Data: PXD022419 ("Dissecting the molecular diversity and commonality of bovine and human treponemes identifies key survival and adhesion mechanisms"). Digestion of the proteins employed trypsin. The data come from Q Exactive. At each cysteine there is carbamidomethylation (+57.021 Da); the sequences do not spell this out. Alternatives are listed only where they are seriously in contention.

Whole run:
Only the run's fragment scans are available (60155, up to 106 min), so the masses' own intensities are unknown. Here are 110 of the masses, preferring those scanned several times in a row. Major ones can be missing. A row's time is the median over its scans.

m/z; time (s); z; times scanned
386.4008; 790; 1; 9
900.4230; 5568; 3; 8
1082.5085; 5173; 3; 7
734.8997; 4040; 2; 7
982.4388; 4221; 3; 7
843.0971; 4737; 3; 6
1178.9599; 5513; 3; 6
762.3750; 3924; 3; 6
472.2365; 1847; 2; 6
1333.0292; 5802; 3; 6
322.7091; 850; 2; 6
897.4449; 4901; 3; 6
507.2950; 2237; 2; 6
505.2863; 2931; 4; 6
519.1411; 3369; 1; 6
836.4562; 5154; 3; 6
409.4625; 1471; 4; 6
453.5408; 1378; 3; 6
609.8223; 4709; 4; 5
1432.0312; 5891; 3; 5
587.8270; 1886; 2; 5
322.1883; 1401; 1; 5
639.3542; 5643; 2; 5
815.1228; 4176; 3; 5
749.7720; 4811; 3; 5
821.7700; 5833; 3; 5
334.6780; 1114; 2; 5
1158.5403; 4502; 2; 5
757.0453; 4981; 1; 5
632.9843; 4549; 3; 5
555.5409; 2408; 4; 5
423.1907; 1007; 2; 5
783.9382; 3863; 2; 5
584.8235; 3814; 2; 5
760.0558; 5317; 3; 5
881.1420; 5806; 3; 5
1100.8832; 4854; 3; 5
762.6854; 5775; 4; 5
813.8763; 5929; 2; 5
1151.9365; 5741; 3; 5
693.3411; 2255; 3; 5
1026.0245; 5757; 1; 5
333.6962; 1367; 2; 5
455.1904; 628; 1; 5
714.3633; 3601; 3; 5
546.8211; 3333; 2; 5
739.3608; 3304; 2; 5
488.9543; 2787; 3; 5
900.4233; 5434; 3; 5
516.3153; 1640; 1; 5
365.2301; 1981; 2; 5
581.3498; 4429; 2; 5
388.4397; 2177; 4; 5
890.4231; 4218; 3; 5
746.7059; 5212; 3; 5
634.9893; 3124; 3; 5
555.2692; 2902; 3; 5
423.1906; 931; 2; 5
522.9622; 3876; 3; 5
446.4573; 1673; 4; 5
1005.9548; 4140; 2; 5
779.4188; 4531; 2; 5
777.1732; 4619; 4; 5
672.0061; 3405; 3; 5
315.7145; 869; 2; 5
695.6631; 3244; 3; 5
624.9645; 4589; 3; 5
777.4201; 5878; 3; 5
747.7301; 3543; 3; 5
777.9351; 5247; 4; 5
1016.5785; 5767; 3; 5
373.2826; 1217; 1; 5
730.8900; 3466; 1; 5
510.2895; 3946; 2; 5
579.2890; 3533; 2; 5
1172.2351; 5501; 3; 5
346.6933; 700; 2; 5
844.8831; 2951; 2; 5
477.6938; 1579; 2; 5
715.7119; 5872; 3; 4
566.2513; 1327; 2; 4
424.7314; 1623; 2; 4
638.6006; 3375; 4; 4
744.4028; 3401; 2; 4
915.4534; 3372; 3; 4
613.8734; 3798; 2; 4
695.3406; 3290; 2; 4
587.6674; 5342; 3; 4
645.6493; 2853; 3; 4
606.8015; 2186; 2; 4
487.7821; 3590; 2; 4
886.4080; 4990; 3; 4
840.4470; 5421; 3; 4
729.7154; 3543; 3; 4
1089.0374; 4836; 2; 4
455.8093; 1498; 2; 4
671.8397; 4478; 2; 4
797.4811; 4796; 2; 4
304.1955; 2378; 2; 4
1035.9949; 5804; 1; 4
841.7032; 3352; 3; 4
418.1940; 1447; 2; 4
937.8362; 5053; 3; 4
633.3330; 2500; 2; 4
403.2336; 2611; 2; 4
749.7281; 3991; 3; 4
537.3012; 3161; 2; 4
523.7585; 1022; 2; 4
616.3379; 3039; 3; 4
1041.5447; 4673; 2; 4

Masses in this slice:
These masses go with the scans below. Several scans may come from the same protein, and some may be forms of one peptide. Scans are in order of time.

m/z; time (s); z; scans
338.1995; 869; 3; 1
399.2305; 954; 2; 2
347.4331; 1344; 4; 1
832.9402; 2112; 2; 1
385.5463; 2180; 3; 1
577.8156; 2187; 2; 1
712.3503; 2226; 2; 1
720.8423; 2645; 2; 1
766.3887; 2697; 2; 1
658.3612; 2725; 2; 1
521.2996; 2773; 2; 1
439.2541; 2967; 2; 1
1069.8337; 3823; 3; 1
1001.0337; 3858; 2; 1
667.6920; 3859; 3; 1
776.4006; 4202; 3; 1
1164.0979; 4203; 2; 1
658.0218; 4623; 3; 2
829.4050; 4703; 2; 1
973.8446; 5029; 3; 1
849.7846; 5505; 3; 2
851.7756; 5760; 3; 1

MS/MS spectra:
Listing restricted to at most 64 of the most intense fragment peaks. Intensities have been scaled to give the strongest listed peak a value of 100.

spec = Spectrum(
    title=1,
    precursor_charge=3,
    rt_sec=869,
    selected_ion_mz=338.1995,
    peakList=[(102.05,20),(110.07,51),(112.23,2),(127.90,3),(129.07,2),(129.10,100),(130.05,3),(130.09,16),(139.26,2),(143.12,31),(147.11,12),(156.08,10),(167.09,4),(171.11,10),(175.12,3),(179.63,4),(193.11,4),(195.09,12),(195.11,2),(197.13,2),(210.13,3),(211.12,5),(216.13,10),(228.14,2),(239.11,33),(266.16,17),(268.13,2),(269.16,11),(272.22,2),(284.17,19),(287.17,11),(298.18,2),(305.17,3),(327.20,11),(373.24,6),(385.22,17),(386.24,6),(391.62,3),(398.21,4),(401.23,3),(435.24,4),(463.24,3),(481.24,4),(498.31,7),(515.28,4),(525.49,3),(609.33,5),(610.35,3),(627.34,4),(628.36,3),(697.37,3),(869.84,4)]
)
Peptide call: SKAVELTHK 99%
From: AMP-binding enzyme (FUT82_16200, A0A0B7GZZ9, Treponema phagedenis)
What each peak is: E immonium (102.05), H immonium (110.07), y1-H2O (129.10), y1-NH3 (130.09), y1 (147.11), y3++ (193.11), b2 (216.13), y2-H2O (266.16), b3-H2O (269.16), y2 (284.17), b3 (287.17), y5-H2O++ (305.17), y3 (385.22), b4 (386.24), y4 (498.31), b5 (515.28), y5-H2O (609.33), b6-H2O (610.35), y5 (627.34), b6 (628.36)

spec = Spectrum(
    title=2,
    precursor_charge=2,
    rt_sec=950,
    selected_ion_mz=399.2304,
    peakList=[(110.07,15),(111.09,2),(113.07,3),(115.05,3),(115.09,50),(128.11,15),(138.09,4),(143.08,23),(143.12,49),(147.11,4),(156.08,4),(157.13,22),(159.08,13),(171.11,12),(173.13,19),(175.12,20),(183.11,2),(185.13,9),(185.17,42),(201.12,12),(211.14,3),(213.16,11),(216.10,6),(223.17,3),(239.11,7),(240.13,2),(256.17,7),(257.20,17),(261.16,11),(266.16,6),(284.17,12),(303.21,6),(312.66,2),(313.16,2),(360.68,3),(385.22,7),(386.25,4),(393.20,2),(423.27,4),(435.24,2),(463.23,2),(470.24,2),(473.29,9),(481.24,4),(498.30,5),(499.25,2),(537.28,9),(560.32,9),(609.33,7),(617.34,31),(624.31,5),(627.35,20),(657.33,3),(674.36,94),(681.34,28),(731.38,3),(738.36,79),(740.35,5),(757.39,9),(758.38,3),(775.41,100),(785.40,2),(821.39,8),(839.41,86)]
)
Relative to scan 1, this peptide measures about 215.13 Da lighter. Recurring here: scan 1's y1, y2, y3, y4 and y5.
Peptide call: AVELTHK 90%
From: AMP-binding enzyme (FUT82_16200, A0A0B7GZZ9, Treponema phagedenis)
What each peak is: H immonium (110.07), a2 (143.12), y1 (147.11), b2 (171.11), y2-H2O (266.16), y2 (284.17), y3 (385.22), y4 (498.30), y5-H2O (609.33), y5 (627.35)
Probably co-isolated: AAIVTGGSSM[+15.9949]KR (3+), giving b2 (143.08), y1 (175.12), b3 (256.17), y2 (303.21), y4 (537.28), y5 (624.31), y6 (681.34), y7 (738.36), y8 (839.41)

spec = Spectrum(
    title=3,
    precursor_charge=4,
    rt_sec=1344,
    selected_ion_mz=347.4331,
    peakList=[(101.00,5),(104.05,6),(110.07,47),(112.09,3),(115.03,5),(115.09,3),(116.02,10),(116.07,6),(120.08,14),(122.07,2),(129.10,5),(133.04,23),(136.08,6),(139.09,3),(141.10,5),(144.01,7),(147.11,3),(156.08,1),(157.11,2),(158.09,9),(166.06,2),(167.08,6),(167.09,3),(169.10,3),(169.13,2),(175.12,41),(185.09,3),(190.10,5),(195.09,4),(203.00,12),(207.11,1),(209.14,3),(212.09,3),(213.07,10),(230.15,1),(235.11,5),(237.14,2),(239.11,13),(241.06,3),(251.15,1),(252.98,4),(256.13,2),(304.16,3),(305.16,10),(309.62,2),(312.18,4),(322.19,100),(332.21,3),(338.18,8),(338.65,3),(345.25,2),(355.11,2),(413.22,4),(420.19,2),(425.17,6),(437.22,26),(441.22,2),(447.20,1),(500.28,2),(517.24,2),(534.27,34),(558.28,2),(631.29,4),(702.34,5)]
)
Peptide call: THVLHPASMTHR 99%
From: Cys/Met metabolism PLP-dependent enzyme (Modular protein) (FUT82_05550, A0A0B7GZS7, Treponema phagedenis)
What each peak is: M immonium (104.05), H immonium (110.07), R-NH3 immonium (112.09), y1-H2O (157.11), y1-NH3 (158.09), y1 (175.12), y3++ (207.11), b2 (239.11), int(PAS) (256.13), y2 (312.18), b3 (338.18), y3 (413.22), y5 (631.29), y6 (702.34)

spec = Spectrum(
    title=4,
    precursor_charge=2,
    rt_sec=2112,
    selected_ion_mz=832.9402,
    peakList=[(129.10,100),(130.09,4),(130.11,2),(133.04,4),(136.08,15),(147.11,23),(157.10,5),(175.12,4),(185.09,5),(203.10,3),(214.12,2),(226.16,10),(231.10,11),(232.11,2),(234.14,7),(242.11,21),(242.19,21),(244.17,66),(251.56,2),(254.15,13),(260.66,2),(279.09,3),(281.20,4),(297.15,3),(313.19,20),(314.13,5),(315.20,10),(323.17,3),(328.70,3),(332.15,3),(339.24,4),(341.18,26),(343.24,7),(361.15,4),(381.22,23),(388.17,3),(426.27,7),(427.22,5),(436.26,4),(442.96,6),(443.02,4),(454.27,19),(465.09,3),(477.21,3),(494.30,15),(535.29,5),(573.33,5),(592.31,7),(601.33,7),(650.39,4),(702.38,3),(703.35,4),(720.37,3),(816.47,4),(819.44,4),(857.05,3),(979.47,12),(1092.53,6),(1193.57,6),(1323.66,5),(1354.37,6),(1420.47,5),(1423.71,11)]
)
Peptide call: LKTETLCVQGGYAPK 99%
From: Cys/Met metabolism PLP-dependent enzyme (Modular protein) (FUT82_05550, A0A0B7GZS7, Treponema phagedenis)
What each peak is: y1-NH3 (130.09), C(cam) immonium (133.04), Y immonium (136.08), y1 (147.11), y2-H2O (226.16), b2 (242.19), y2 (244.17), int(TET-H2O) (314.13), y3 (315.20), int(TET) (332.15), b3 (343.24), int(CVQ) (388.17), b4-H2O (454.27), y5 (535.29), b5 (573.33), y6 (592.31), y7-NH3 (703.35), y7 (720.37), y8 (819.44), y9 (979.47), y10 (1092.53), y13 (1423.71)

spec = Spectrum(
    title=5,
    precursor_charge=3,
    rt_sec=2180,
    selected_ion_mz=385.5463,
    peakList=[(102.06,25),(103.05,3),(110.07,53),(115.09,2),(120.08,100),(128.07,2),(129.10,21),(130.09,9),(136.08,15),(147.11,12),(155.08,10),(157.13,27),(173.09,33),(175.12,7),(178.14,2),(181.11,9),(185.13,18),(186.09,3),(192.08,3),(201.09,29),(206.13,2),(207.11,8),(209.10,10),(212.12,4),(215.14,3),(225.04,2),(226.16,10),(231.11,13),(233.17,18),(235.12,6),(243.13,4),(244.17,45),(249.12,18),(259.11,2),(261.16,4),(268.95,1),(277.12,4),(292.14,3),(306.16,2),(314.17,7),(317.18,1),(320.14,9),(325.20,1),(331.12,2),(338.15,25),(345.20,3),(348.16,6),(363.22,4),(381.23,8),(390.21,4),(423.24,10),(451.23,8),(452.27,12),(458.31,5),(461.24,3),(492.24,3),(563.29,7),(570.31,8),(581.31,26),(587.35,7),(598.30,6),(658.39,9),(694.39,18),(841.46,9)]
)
Peptide call: IAEFLEAHPK 99%
From: Cys/Met metabolism PLP-dependent enzyme (Modular protein) (FUT82_05550, A0A0B7GZS7, Treponema phagedenis)
What each peak is: E immonium (102.06), H immonium (110.07), F immonium (120.08), y1-H2O (129.10), y1-NH3 (130.09), y1 (147.11), a2 (157.13), int(AE-CO) (173.09), int(AH-CO) (181.11), b2 (185.13), int(AE) (201.09), int(AH) (209.10), int(LE-CO) (215.14), y2-H2O (226.16), int(FL-CO) (233.17), int(HP) (235.12), int(LE) (243.13), y2 (244.17), int(EF-CO) (249.12), int(EF-H2O) (259.11), int(FL) (261.16), int(EF) (277.12), b3 (314.17), int(EAH-H2O) (320.14), int(EAH) (338.15), int(AEF) (348.16), y3-H2O (363.22), y3 (381.23), int(EFL) (390.21), int(LEAH) (451.23), b4 (461.24), y5-H2O (563.29), y5 (581.31), y6 (694.39), y7 (841.46)

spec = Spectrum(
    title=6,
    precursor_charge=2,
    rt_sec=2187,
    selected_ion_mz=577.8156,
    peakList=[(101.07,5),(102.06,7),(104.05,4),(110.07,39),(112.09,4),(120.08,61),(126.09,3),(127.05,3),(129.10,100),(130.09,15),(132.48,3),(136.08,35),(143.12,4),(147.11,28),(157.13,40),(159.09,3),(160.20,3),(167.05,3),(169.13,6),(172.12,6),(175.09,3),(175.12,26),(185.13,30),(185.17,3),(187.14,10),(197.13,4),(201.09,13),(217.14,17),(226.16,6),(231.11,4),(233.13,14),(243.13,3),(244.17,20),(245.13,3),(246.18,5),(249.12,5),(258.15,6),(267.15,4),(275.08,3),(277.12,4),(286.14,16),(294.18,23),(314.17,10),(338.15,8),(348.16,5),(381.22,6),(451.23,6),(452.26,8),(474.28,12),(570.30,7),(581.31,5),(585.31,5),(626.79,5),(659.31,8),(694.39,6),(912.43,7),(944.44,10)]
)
Same neutral mass as scan 5, in a different charge state and at about the same time. Shared peaks include scan 5's b2, b3, y1, y2, y3, y5 and y6.
Peptide call: IAEFLEAHPK 99%
From: Cys/Met metabolism PLP-dependent enzyme (Modular protein) (FUT82_05550, A0A0B7GZS7, Treponema phagedenis)
What each peak is: E immonium (102.06), H immonium (110.07), F immonium (120.08), y1-H2O (129.10), y1-NH3 (130.09), y1 (147.11), a2 (157.13), b2 (185.13), y2-H2O (226.16), y2 (244.17), b3 (314.17), int(EAH) (338.15), int(AEF) (348.16), y3 (381.22), y4 (452.26), y5 (581.31), y6 (694.39)

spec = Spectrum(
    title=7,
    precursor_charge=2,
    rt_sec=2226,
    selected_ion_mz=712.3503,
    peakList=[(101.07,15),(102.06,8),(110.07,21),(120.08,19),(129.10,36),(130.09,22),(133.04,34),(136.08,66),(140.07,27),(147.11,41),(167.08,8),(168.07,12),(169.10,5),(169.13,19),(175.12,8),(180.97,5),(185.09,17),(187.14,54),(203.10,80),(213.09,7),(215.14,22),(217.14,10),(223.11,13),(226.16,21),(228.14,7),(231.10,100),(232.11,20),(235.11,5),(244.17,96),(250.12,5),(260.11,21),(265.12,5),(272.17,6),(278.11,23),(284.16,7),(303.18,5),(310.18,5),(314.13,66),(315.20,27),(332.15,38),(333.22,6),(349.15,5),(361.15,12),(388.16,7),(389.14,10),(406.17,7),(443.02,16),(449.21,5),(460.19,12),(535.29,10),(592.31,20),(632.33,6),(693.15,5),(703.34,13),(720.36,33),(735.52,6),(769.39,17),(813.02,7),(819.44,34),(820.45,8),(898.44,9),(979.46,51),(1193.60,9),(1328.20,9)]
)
Against scan 4, the neutral mass is about 241.18 Da lighter. Shared peaks include that scan's y1, y2, y3, y5, y6, y7, y8 and y9. Moved by the same mass: that scan's b5 to 332.15 (b3 here).
Peptide call: TETLCVQGGYAPK 99%
From: Cys/Met metabolism PLP-dependent enzyme (Modular protein) (FUT82_05550, A0A0B7GZS7, Treponema phagedenis)
What each peak is: Q immonium (101.07), E immonium (102.06), y1-H2O (129.10), y1-NH3 (130.09), C(cam) immonium (133.04), Y immonium (136.08), y1 (147.11), int(AP) (169.10), int(TL-CO) (187.14), a2 (203.10), b2-H2O (213.09), int(TL) (215.14), y2-H2O (226.16), int(VQ) (228.14), b2 (231.10), int(CV-CO) (232.11), int(YA) (235.11), y2 (244.17), int(CV) (260.11), int(GGY) (278.11), b3-H2O (314.13), y3 (315.20), b3 (332.15), int(GGYA) (349.15), int(CVQ) (388.16), int(QGGY) (406.17), y5 (535.29), y6 (592.31), p-H2O++ (703.34), y7 (720.36), y8 (819.44), y9 (979.46), y11 (1193.60)

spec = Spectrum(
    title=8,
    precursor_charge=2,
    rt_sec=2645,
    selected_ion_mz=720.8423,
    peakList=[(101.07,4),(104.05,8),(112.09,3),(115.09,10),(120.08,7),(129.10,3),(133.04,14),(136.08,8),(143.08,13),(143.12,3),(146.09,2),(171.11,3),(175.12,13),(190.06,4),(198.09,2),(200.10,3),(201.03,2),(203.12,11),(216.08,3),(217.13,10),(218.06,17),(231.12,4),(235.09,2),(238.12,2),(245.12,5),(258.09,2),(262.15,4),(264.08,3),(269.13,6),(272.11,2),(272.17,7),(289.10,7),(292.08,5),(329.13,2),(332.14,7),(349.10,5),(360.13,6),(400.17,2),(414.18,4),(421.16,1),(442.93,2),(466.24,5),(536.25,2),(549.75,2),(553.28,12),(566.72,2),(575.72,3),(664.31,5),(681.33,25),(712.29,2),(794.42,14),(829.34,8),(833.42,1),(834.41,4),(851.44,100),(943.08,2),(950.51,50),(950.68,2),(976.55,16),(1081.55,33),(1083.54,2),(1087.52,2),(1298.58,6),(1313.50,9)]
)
Peptide call: AAGCMVGIQSGFSR 99%
From: HAD family hydrolase (FUT82_04480, A0AAE6M7A8, Treponema phagedenis)
What each peak is: M immonium (104.05), R-NH3 immonium (112.09), a2 (115.09), F immonium (120.08), C(cam) immonium (133.04), b2 (143.08), int(GI-CO) (143.12), int(GI) (171.11), y1 (175.12), int(GC-CO) (190.06), b3 (200.10), int(MV-CO) (203.12), int(GC) (218.06), int(MV) (231.12), y2-NH3 (245.12), y2 (262.15), int(CM-CO) (264.08), int(AGC) (289.10), int(CM) (292.08), a4 (332.14), int(GCM) (349.10), b4 (360.13), y4 (466.24), y5-NH3 (536.25), y5 (553.28), y6-NH3 (664.31), y6 (681.33), y7 (794.42), y8-H2O (833.42), y8-NH3 (834.41), y8 (851.44), y9 (950.51), y10 (1081.55)

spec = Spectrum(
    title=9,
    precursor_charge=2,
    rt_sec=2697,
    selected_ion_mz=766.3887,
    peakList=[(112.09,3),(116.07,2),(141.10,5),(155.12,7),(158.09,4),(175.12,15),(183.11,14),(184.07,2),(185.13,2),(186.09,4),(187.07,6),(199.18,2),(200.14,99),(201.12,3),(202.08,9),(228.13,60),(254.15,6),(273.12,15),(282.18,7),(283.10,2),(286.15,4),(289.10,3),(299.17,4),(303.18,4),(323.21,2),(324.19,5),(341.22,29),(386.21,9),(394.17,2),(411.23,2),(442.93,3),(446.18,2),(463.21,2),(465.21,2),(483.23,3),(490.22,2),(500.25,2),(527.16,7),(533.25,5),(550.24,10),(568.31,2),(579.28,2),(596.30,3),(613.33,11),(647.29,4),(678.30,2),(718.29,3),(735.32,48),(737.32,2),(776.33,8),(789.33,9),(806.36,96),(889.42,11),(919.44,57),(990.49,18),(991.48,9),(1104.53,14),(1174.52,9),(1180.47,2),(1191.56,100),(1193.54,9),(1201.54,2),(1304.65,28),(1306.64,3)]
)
Peptide call: NLISNAIAGQSCQR 99%
From: AMP-binding enzyme (FUT82_16200, A0A0B7GZZ9, Treponema phagedenis)
What each peak is: R-NH3 immonium (112.09), y1-NH3 (158.09), y1 (175.12), int(IS-H2O) (183.11), int(SN-H2O) (184.07), int(AI) (185.13), int(NA) (186.09), a2 (200.14), int(IS) (201.12), int(SN) (202.08), b2 (228.13), int(SNA) (273.12), y2-NH3 (286.15), int(CQ) (289.10), int(NAI) (299.17), y2 (303.18), b3-H2O (323.21), b3-NH3 (324.19), b3 (341.22), int(ISNA) (386.21), b4-NH3 (411.23), y3-NH3 (446.18), y3 (463.21), y4 (550.24), b6-NH3 (596.30), b6 (613.33), y5 (678.30), y6-NH3 (718.29), y6 (735.32), y7-NH3 (789.33), y7 (806.36), y8 (919.44), y9 (990.49), y10 (1104.53), y11-NH3 (1174.52), y11 (1191.56), y12 (1304.65)

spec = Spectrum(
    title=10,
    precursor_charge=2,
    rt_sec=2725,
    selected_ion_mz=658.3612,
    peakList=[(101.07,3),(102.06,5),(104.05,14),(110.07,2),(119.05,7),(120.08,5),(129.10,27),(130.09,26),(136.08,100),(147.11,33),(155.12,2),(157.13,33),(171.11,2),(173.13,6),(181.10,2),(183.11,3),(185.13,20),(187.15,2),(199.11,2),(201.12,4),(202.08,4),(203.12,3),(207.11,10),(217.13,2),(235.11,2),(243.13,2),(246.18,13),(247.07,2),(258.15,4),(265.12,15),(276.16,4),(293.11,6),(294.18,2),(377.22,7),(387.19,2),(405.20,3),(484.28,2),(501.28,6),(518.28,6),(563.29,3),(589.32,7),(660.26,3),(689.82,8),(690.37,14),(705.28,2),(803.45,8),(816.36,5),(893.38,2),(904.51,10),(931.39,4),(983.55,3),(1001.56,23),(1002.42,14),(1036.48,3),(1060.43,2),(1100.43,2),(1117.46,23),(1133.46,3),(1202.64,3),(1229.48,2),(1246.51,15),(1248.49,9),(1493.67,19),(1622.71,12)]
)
Peptide call: ISNPTLTALEEK 99%
From: Cys/Met metabolism PLP-dependent enzyme (Modular protein) (FUT82_05550, A0A0B7GZS7, Treponema phagedenis)
What each peak is: E immonium (102.06), y1-H2O (129.10), y1-NH3 (130.09), y1 (147.11), a2 (173.13), b2-H2O (183.11), b2 (201.12), y2-H2O (258.15), y2 (276.16), y3-H2O (387.19), y3 (405.20), int(PTLTA) (484.28), y9++ (501.28), y4 (518.28), y5 (589.32), y6 (690.37), y7 (803.45), y8 (904.51), y9-H2O (983.55), y9 (1001.56), y11 (1202.64)

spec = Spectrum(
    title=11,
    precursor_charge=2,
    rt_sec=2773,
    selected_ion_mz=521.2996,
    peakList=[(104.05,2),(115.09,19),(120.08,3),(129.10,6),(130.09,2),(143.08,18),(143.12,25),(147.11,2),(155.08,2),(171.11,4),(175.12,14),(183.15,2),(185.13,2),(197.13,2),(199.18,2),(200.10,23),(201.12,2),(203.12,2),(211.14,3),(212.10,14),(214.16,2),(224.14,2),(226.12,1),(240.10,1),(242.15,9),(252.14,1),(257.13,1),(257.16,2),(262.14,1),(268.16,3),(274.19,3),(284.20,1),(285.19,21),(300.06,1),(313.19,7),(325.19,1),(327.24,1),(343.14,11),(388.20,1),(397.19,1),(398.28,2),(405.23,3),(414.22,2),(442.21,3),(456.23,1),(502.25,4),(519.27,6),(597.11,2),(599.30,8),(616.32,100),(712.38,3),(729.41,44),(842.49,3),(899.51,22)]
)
Peptide call: AAGILPNMVR 99%
From: Cys/Met metabolism PLP-dependent enzyme (Modular protein) (FUT82_05550, A0A0B7GZS7, Treponema phagedenis)
What each peak is: M immonium (104.05), a2 (115.09), b2 (143.08), int(GI-CO) (143.12), int(GI) (171.11), y1 (175.12), int(LP-CO) (183.15), b3 (200.10), int(LP) (211.14), int(PN) (212.10), int(AGI) (242.15), y2-NH3 (257.16), y2 (274.19), int(GIL) (284.20), a4 (285.19), b4 (313.19), int(LPN) (325.19), int(PNM) (343.14), y3-NH3 (388.20), y3 (405.23), int(PNMV) (442.21), int(LPNM) (456.23), y4-NH3 (502.25), y4 (519.27), y5-NH3 (599.30), y5 (616.32), y6-NH3 (712.38), y6 (729.41), y7 (842.49), y8 (899.51)

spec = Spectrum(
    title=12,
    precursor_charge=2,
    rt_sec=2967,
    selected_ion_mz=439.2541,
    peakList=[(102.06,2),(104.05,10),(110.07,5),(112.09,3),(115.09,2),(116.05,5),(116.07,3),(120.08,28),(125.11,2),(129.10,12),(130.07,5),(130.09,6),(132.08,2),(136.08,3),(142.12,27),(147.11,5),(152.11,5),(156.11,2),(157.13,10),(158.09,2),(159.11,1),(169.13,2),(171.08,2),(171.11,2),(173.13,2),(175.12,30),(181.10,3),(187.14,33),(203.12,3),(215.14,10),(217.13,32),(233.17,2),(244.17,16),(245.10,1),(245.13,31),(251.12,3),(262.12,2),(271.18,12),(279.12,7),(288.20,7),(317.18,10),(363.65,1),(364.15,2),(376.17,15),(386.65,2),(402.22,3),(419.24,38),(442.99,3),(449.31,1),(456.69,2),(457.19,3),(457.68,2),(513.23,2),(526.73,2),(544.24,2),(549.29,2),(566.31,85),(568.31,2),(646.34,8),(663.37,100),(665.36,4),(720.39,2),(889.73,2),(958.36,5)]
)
Peptide call: ITPFMIR 90%
From: HAD family hydrolase (FUT82_04480, A0AAE6M7A8, Treponema phagedenis)
What each peak is: M immonium (104.05), R-NH3 immonium (112.09), F immonium (120.08), y1-NH3 (158.09), y1 (175.12), a2 (187.14), b2 (215.14), int(PF-CO) (217.13), int(PF) (245.13), int(FM-CO) (251.12), y2-NH3 (271.18), int(FM) (279.12), y2 (288.20), int(PFM) (376.17), y3-NH3 (402.22), y3 (419.24), y4-NH3 (549.29), y4 (566.31), y5-NH3 (646.34), y5 (663.37)

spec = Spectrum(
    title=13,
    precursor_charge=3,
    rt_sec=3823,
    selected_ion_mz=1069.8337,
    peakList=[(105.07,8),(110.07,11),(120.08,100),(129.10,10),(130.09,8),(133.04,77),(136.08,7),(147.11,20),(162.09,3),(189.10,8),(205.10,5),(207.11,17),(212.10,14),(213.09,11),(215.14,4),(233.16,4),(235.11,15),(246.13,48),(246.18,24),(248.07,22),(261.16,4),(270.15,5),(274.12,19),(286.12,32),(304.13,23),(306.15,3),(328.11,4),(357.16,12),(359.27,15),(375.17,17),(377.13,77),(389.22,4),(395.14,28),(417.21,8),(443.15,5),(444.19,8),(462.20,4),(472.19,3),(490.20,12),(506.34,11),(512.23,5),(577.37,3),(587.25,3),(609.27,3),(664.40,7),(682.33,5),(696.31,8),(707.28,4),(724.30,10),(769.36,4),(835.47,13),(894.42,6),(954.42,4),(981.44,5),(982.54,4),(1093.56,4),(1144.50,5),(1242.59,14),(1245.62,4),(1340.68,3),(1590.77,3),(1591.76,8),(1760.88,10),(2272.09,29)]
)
Peptide call: FSCLTDPDPNYHGLSYTEQFGNSAFIVK 99%
From: Cys/Met metabolism PLP-dependent enzyme (Modular protein) (FUT82_05550, A0A0B7GZS7, Treponema phagedenis)
What each peak is: H immonium (110.07), F immonium (120.08), y1-H2O (129.10), y1-NH3 (130.09), C(cam) immonium (133.04), Y immonium (136.08), y1 (147.11), a2 (207.11), int(PN) (212.10), int(DP) (213.09), int(LT) (215.14), int(FI-CO) (233.16), b2 (235.11), int(CL-CO) (246.13), y2 (246.18), int(SC) (248.07), int(FI) (261.16), int(CL) (274.12), int(SAF) (306.15), int(DPD) (328.11), int(CLT-H2O) (357.16), y3 (359.27), int(CLT) (375.17), b3-H2O (377.13), b3 (395.14), int(SCLT) (462.20), int(CLTD) (490.20), y4 (506.34), int(PNYH) (512.23), y5 (577.37), b5 (609.27), y6 (664.40), int(PNYHGL) (682.33), b6 (724.30), y8 (835.47), y9 (982.54), y10-NH3 (1093.56), y22++ (1242.59), y12 (1340.68), y14 (1590.77), y16 (1760.88), y20 (2272.09)

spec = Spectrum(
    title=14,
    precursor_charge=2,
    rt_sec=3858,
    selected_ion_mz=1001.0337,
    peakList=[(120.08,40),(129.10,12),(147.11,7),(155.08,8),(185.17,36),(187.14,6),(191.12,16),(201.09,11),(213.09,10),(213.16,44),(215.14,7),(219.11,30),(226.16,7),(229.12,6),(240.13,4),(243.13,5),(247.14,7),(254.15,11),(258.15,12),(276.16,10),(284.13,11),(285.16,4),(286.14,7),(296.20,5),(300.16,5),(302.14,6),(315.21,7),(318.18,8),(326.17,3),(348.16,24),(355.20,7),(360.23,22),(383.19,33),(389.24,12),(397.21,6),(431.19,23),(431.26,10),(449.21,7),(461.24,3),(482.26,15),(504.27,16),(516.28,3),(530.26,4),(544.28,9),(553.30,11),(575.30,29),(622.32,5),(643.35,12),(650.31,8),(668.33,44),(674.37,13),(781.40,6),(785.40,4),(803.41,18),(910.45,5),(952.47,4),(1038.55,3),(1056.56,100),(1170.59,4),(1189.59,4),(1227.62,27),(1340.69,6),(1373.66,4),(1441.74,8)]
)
Peptide call: LVFAETIGNPGVEVADIEK 99%
From: Cys/Met metabolism PLP-dependent enzyme (Modular protein) (FUT82_05550, A0A0B7GZS7, Treponema phagedenis)
What each peak is: F immonium (120.08), y1-H2O (129.10), y1 (147.11), int(PG) (155.08), a2 (185.17), int(TI-CO) (187.14), int(FA-CO) (191.12), int(AE) (201.09), b2 (213.16), int(TI) (215.14), int(FA) (219.11), int(VE) (229.12), int(IE) (243.13), int(VF) (247.14), int(PGV) (254.15), y2-H2O (258.15), y2 (276.16), int(AET-H2O) (284.13), int(IGN) (285.16), int(GVE) (286.14), int(EVA) (300.16), int(AET) (302.14), int(VFA) (318.18), int(FAE) (348.16), b3 (360.23), int(PGVE) (383.19), y3 (389.24), b4 (431.26), int(FAET) (449.21), y4 (504.27), int(PGVEVA) (553.30), y5 (575.30), b6-H2O (643.35), y6 (674.37), y7-H2O (785.40), y7 (803.41), y10-H2O (1038.55), y10 (1056.56), y11 (1170.59), y12 (1227.62), y13 (1340.69), y14 (1441.74)

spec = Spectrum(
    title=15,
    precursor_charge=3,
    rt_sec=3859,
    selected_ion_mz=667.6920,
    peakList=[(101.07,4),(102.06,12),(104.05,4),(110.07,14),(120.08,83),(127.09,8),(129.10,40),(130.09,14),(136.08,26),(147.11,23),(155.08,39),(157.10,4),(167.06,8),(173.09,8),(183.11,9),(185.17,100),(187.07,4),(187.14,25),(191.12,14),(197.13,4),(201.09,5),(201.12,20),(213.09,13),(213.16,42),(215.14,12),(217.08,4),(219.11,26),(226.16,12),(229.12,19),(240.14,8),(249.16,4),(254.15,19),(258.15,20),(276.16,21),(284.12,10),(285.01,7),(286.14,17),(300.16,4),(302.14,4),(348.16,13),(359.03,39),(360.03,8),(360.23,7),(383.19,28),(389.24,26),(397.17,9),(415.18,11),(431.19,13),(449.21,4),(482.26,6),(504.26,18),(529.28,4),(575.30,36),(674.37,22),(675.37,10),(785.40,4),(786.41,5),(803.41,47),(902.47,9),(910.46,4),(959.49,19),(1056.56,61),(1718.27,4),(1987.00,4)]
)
Same neutral mass as scan 14, at another charge and at about the same time. Recurring here: scan 14's y1, y2, y3, y4, y5, y6, y7 and y10.
Peptide call: LVFAETIGNPGVEVADIEK 99%
From: Cys/Met metabolism PLP-dependent enzyme (Modular protein) (FUT82_05550, A0A0B7GZS7, Treponema phagedenis)
What each peak is: E immonium (102.06), F immonium (120.08), int(PG-CO) (127.09), y1-H2O (129.10), y1-NH3 (130.09), y1 (147.11), int(PG) (155.08), int(GV) (157.10), int(AE-CO) (173.09), a2 (185.17), int(AD) (187.07), int(TI-CO) (187.14), int(FA-CO) (191.12), int(TI-H2O) (197.13), int(AE) (201.09), int(VE-CO) (201.12), b2 (213.16), int(TI) (215.14), int(FA) (219.11), int(VE) (229.12), int(PGV) (254.15), y2-H2O (258.15), y2 (276.16), int(AET-H2O) (284.12), int(GVE) (286.14), int(EVA) (300.16), int(AET) (302.14), int(FAE) (348.16), b3 (360.23), int(PGVE) (383.19), y3 (389.24), int(EVAD) (415.18), int(FAET) (449.21), int(PGVEV) (482.26), y4 (504.26), y5 (575.30), y6 (674.37), y7-H2O (785.40), y7 (803.41), y8 (902.47), y9 (959.49), y10 (1056.56)

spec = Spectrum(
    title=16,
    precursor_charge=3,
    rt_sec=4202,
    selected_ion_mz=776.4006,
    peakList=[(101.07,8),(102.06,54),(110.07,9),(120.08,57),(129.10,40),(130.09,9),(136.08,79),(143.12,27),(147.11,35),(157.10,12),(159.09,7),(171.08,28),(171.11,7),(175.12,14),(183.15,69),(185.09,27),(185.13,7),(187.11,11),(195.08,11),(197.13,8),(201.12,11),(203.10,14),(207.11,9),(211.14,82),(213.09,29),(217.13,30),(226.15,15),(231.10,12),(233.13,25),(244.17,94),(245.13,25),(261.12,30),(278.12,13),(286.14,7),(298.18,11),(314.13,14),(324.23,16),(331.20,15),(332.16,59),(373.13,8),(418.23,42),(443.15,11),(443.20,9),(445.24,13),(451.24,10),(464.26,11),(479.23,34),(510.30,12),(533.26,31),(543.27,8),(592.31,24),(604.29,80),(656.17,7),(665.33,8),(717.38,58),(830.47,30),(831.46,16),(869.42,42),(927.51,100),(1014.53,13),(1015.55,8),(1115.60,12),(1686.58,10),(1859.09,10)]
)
Peptide call: FPYAIGYGLTETSPLIADSSPK 99%
From: AMP-binding enzyme (FUT82_16200, A0A0B7GZZ9, Treponema phagedenis)
What each peak is: E immonium (102.06), F immonium (120.08), y1-H2O (129.10), y1-NH3 (130.09), Y immonium (136.08), int(IG-CO) (143.12), y1 (147.11), y3-H2O++ (157.10), int(IG) (171.11), int(PL-CO) (183.15), int(SP) (185.09), int(AI) (185.13), int(TE-CO) (203.10), int(PL) (211.14), int(TE-H2O) (213.09), a2 (217.13), y2-H2O (226.15), int(TE) (231.10), int(PY-CO) (233.13), y2 (244.17), b2 (245.13), int(PY) (261.12), int(GYG) (278.12), int(TSP) (286.14), int(SPL) (298.18), int(PLI) (324.23), y3 (331.20), int(PYA) (332.16), y4 (418.23), int(PYAI) (445.24), a4 (451.24), y9++ (464.26), b4 (479.23), int(PLIAD) (510.30), y5 (533.26), b5 (592.31), y6 (604.29), int(PYAIGY) (665.33), y7 (717.38), y8 (830.47), b8 (869.42), y9 (927.51), y11 (1115.60)

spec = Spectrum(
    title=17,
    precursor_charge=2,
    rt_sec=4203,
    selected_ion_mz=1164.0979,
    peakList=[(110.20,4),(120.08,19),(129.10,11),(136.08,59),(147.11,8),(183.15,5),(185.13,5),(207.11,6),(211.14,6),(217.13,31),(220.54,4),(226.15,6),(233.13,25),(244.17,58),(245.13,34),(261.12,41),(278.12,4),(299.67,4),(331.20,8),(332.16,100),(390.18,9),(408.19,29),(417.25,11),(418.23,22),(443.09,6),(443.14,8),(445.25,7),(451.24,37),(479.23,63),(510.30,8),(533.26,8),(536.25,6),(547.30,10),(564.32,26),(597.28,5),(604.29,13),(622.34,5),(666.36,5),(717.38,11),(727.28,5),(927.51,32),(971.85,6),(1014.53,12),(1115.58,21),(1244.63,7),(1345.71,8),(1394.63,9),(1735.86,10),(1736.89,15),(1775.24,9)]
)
Same neutral mass as scan 16, in a different charge state and at about the same time. The peaks in common include that scan's y2, y3, y4, y5, y6, y7, y9 and y11.
Peptide call: FPYAIGYGLTETSPLIADSSPK 99%
From: AMP-binding enzyme (FUT82_16200, A0A0B7GZZ9, Treponema phagedenis)
What each peak is: F immonium (120.08), y1-H2O (129.10), Y immonium (136.08), y1 (147.11), int(PL-CO) (183.15), int(AI) (185.13), int(PL) (211.14), a2 (217.13), y2-H2O (226.15), int(PY-CO) (233.13), y2 (244.17), b2 (245.13), int(PY) (261.12), y3 (331.20), int(PYA) (332.16), b3-H2O (390.18), b3 (408.19), y4 (418.23), int(PYAI) (445.25), a4 (451.24), b4 (479.23), int(PLIAD) (510.30), y5 (533.26), y6 (604.29), y7 (717.38), y9 (927.51), y10 (1014.53), y11 (1115.58), y12 (1244.63), y13 (1345.71), y17 (1735.86)

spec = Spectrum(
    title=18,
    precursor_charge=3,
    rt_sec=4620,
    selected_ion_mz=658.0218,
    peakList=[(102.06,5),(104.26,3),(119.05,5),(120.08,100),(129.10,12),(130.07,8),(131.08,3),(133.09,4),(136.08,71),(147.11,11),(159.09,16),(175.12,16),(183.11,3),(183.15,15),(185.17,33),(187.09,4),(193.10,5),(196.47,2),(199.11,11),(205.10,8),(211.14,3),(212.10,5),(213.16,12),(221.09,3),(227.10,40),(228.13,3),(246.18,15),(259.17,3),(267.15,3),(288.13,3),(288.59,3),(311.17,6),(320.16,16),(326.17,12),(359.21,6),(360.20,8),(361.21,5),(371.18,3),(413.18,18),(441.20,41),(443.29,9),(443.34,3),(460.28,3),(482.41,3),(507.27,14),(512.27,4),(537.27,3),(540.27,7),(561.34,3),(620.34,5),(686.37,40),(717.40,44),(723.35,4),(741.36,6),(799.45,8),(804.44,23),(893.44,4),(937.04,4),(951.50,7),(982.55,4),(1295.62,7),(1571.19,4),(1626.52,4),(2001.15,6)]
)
Peptide call: QTVPEWIGYVIPEVDVK 90%
From: AMP-binding enzyme (FUT82_16200, A0A0B7GZZ9, Treponema phagedenis)
What each peak is: E immonium (102.06), y1-H2O (129.10), Y immonium (136.08), y1 (147.11), W immonium (159.09), b2-H2O (212.10), y2 (246.18), b3-H2O (311.17), int(GYV) (320.16), int(VPE) (326.17), y3 (361.21), int(PEW) (413.18), int(PEVD) (441.20), y4 (460.28), b5-H2O (537.27), int(PEVDV) (540.27), y6 (686.37), b6-H2O (723.35), b6 (741.36), y7 (799.45), b8-H2O (893.44)
Probably co-isolated: IVTAFFGEGTFSPLFGQR (3+), giving y1 (175.12), b2 (213.16), y3 (360.20), y4 (507.27), y6 (717.40), y7 (804.44), y8 (951.50)

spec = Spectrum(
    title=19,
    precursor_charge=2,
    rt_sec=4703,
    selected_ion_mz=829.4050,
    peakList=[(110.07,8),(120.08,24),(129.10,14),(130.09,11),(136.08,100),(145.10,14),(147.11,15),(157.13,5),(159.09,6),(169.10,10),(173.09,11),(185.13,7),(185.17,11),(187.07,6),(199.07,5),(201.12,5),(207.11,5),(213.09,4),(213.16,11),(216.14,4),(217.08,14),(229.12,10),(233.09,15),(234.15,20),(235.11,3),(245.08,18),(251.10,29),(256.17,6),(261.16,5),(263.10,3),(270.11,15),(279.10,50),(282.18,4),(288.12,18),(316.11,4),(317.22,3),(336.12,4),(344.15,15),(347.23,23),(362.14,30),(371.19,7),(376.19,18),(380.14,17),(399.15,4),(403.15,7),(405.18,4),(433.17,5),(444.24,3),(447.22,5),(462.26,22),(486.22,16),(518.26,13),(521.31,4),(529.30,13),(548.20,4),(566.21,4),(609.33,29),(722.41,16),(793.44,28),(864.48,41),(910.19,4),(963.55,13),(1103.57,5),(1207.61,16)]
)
Peptide call: YDTADEVAALFDLSK 99%
From: Cys/Met metabolism PLP-dependent enzyme (Modular protein) (FUT82_05550, A0A0B7GZS7, Treponema phagedenis)
What each peak is: F immonium (120.08), y1-H2O (129.10), y1-NH3 (130.09), Y immonium (136.08), int(TA-CO) (145.10), y1 (147.11), int(AL-CO) (157.13), int(TA) (173.09), int(AL) (185.13), int(AD) (187.07), int(DT-H2O) (199.07), int(LS) (201.12), y2-H2O (216.14), int(DT) (217.08), int(EV) (229.12), y2 (234.15), int(FD-CO) (235.11), int(DE) (245.08), a2 (251.10), int(AAL) (256.17), int(LF) (261.16), int(FD) (263.10), int(DTA-H2O) (270.11), b2 (279.10), int(DTA) (288.12), int(ADE) (316.11), int(DEV) (344.15), y3 (347.23), b3-H2O (362.14), int(EVAA) (371.19), int(LFD) (376.19), b3 (380.14), int(DTAD) (403.15), b4-H2O (433.17), y4-H2O (444.24), int(ALFD) (447.22), y4 (462.26), b5-H2O (548.20), b5 (566.21), y5 (609.33), y6 (722.41), y7 (793.44), y8 (864.48), y9 (963.55), y11 (1207.61)

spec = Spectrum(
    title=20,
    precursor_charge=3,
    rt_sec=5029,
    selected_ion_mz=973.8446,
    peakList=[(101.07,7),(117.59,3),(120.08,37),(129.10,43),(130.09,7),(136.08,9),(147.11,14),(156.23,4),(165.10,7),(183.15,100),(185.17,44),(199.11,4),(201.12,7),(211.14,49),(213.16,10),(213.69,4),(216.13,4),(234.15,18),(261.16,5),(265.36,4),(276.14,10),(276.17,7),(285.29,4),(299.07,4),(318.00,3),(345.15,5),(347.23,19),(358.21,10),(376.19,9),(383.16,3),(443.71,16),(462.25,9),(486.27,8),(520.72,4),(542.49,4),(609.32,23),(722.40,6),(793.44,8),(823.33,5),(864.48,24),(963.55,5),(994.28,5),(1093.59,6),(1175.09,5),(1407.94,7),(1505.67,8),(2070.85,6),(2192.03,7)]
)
Against scan 19, the neutral mass is about 1261.72 Da heavier. Recurring here: that scan's y2, y3, y4, y5, y6, y7, y8 and y9.
Peptide call: IVPIFQSTTFKYDTADEVAALFDLSK 90%
From: Cys/Met metabolism PLP-dependent enzyme (Modular protein) (FUT82_05550, A0A0B7GZS7, Treponema phagedenis)
What each peak is: Q immonium (101.07), F immonium (120.08), y1-H2O (129.10), y1-NH3 (130.09), Y immonium (136.08), y1 (147.11), a2 (185.17), b2 (213.16), y2-H2O (216.13), y2 (234.15), y3 (347.23), int(PIF) (358.21), int(LFD) (376.19), y4 (462.25), int(PIFQ) (486.27), y5 (609.32), y6 (722.40), y7 (793.44), y8 (864.48), y9 (963.55)

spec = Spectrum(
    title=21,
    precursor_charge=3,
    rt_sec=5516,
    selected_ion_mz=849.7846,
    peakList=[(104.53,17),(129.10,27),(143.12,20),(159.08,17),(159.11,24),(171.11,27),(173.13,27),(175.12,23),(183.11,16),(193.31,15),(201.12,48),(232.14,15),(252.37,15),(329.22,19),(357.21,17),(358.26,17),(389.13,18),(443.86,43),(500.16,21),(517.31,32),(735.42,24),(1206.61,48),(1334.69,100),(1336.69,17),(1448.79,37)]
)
Peptide call: LSVGIESADDIIKDLDQAFSVVGR 90%
From: Cys/Met metabolism PLP-dependent enzyme (Modular protein) (FUT82_05550, A0A0B7GZS7, Treponema phagedenis)
What each peak is: int(GI-CO) (143.12), int(SA) (159.08), int(GI) (171.11), a2 (173.13), y1 (175.12), b2-H2O (183.11), b2 (201.12), y2 (232.14), a4 (329.22), b4 (357.21), int(SADD) (389.13), y5 (517.31), y7 (735.42), y11 (1206.61), y12 (1334.69)

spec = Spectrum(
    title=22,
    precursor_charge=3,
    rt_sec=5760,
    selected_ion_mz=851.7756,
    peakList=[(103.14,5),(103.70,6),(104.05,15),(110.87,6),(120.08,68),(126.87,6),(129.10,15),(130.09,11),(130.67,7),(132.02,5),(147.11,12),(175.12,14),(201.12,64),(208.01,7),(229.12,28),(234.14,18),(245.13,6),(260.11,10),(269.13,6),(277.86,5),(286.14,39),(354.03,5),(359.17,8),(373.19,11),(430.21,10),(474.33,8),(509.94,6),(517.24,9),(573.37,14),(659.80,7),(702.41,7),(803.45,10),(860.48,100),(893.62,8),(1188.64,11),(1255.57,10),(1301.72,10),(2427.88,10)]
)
Peptide call: DLGATMSPFNAFLTNLGTETLALR 90%
From: Cys/Met metabolism PLP-dependent enzyme (Modular protein) (FUT82_05550, A0A0B7GZS7, Treponema phagedenis)
What each peak is: M immonium (104.05), F immonium (120.08), y1 (175.12), a2 (201.12), b2 (229.12), int(PF) (245.13), b3 (286.14), int(PFN) (359.17), int(PFNA) (430.21), y5 (573.37), y6 (702.41), y8 (860.48)

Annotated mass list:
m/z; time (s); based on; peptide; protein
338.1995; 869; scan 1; SKAVELTHK; AMP-binding enzyme (A0A0B7GZZ9)
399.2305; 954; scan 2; AVELTHK; AMP-binding enzyme (A0A0B7GZZ9)
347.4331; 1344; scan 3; THVLHPASMTHR; Cys/Met metabolism PLP-dependent enzyme (Modular protein) (A0A0B7GZS7)
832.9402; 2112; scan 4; LKTETLCVQGGYAPK; Cys/Met metabolism PLP-dependent enzyme (Modular protein) (A0A0B7GZS7)
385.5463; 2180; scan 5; IAEFLEAHPK; Cys/Met metabolism PLP-dependent enzyme (Modular protein) (A0A0B7GZS7)
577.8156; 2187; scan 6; IAEFLEAHPK; Cys/Met metabolism PLP-dependent enzyme (Modular protein) (A0A0B7GZS7)
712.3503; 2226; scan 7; TETLCVQGGYAPK; Cys/Met metabolism PLP-dependent enzyme (Modular protein) (A0A0B7GZS7)
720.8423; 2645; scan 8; AAGCMVGIQSGFSR; HAD family hydrolase (A0AAE6M7A8)
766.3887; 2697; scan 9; NLISNAIAGQSCQR; AMP-binding enzyme (A0A0B7GZZ9)
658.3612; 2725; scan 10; ISNPTLTALEEK; Cys/Met metabolism PLP-dependent enzyme (Modular protein) (A0A0B7GZS7)
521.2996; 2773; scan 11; AAGILPNMVR; Cys/Met metabolism PLP-dependent enzyme (Modular protein) (A0A0B7GZS7)
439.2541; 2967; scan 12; ITPFMIR; HAD family hydrolase (A0AAE6M7A8)
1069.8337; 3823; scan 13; FSCLTDPDPNYHGLSYTEQFGNSAFIVK; Cys/Met metabolism PLP-dependent enzyme (Modular protein) (A0A0B7GZS7)
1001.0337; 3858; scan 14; LVFAETIGNPGVEVADIEK; Cys/Met metabolism PLP-dependent enzyme (Modular protein) (A0A0B7GZS7)
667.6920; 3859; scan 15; LVFAETIGNPGVEVADIEK; Cys/Met metabolism PLP-dependent enzyme (Modular protein) (A0A0B7GZS7)
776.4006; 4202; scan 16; FPYAIGYGLTETSPLIADSSPK; AMP-binding enzyme (A0A0B7GZZ9)
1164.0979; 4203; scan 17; FPYAIGYGLTETSPLIADSSPK; AMP-binding enzyme (A0A0B7GZZ9)
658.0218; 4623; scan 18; QTVPEWIGYVIPEVDVK; AMP-binding enzyme (A0A0B7GZZ9)
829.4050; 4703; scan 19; YDTADEVAALFDLSK; Cys/Met metabolism PLP-dependent enzyme (Modular protein) (A0A0B7GZS7)
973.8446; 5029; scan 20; IVPIFQSTTFKYDTADEVAALFDLSK; Cys/Met metabolism PLP-dependent enzyme (Modular protein) (A0A0B7GZS7)
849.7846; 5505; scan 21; LSVGIESADDIIKDLDQAFSVVGR; Cys/Met metabolism PLP-dependent enzyme (Modular protein) (A0A0B7GZS7)
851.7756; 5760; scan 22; DLGATMSPFNAFLTNLGTETLALR; Cys/Met metabolism PLP-dependent enzyme (Modular protein) (A0A0B7GZS7)

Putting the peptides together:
- Scans 1, 2, 9, 16, 17 and 18: 5 peptides of AMP-binding enzyme (FUT82_16200, A0A0B7GZZ9, Treponema phagedenis). These scans cover residues 172-194 and 328-366 of its 581 residues.
- Scans 3, 4, 5, 6, 7, 10, 11, 13, 14, 15, 19, 20, 21 and 22: 12 peptides of Cys/Met metabolism PLP-dependent enzyme (Modular protein) (FUT82_05550, A0A0B7GZS7, Treponema phagedenis). These scans cover residues 7-21, 27-52, 60-71, 151-169, 235-262, 270-293, 304-313, 375-386 and 395-428 of its 429 residues.
- Scans 8 and 12: 2 peptides of HAD family hydrolase (FUT82_04480, A0AAE6M7A8, Treponema phagedenis). These scans cover residues 32-38 and 195-208 of its 233 residues.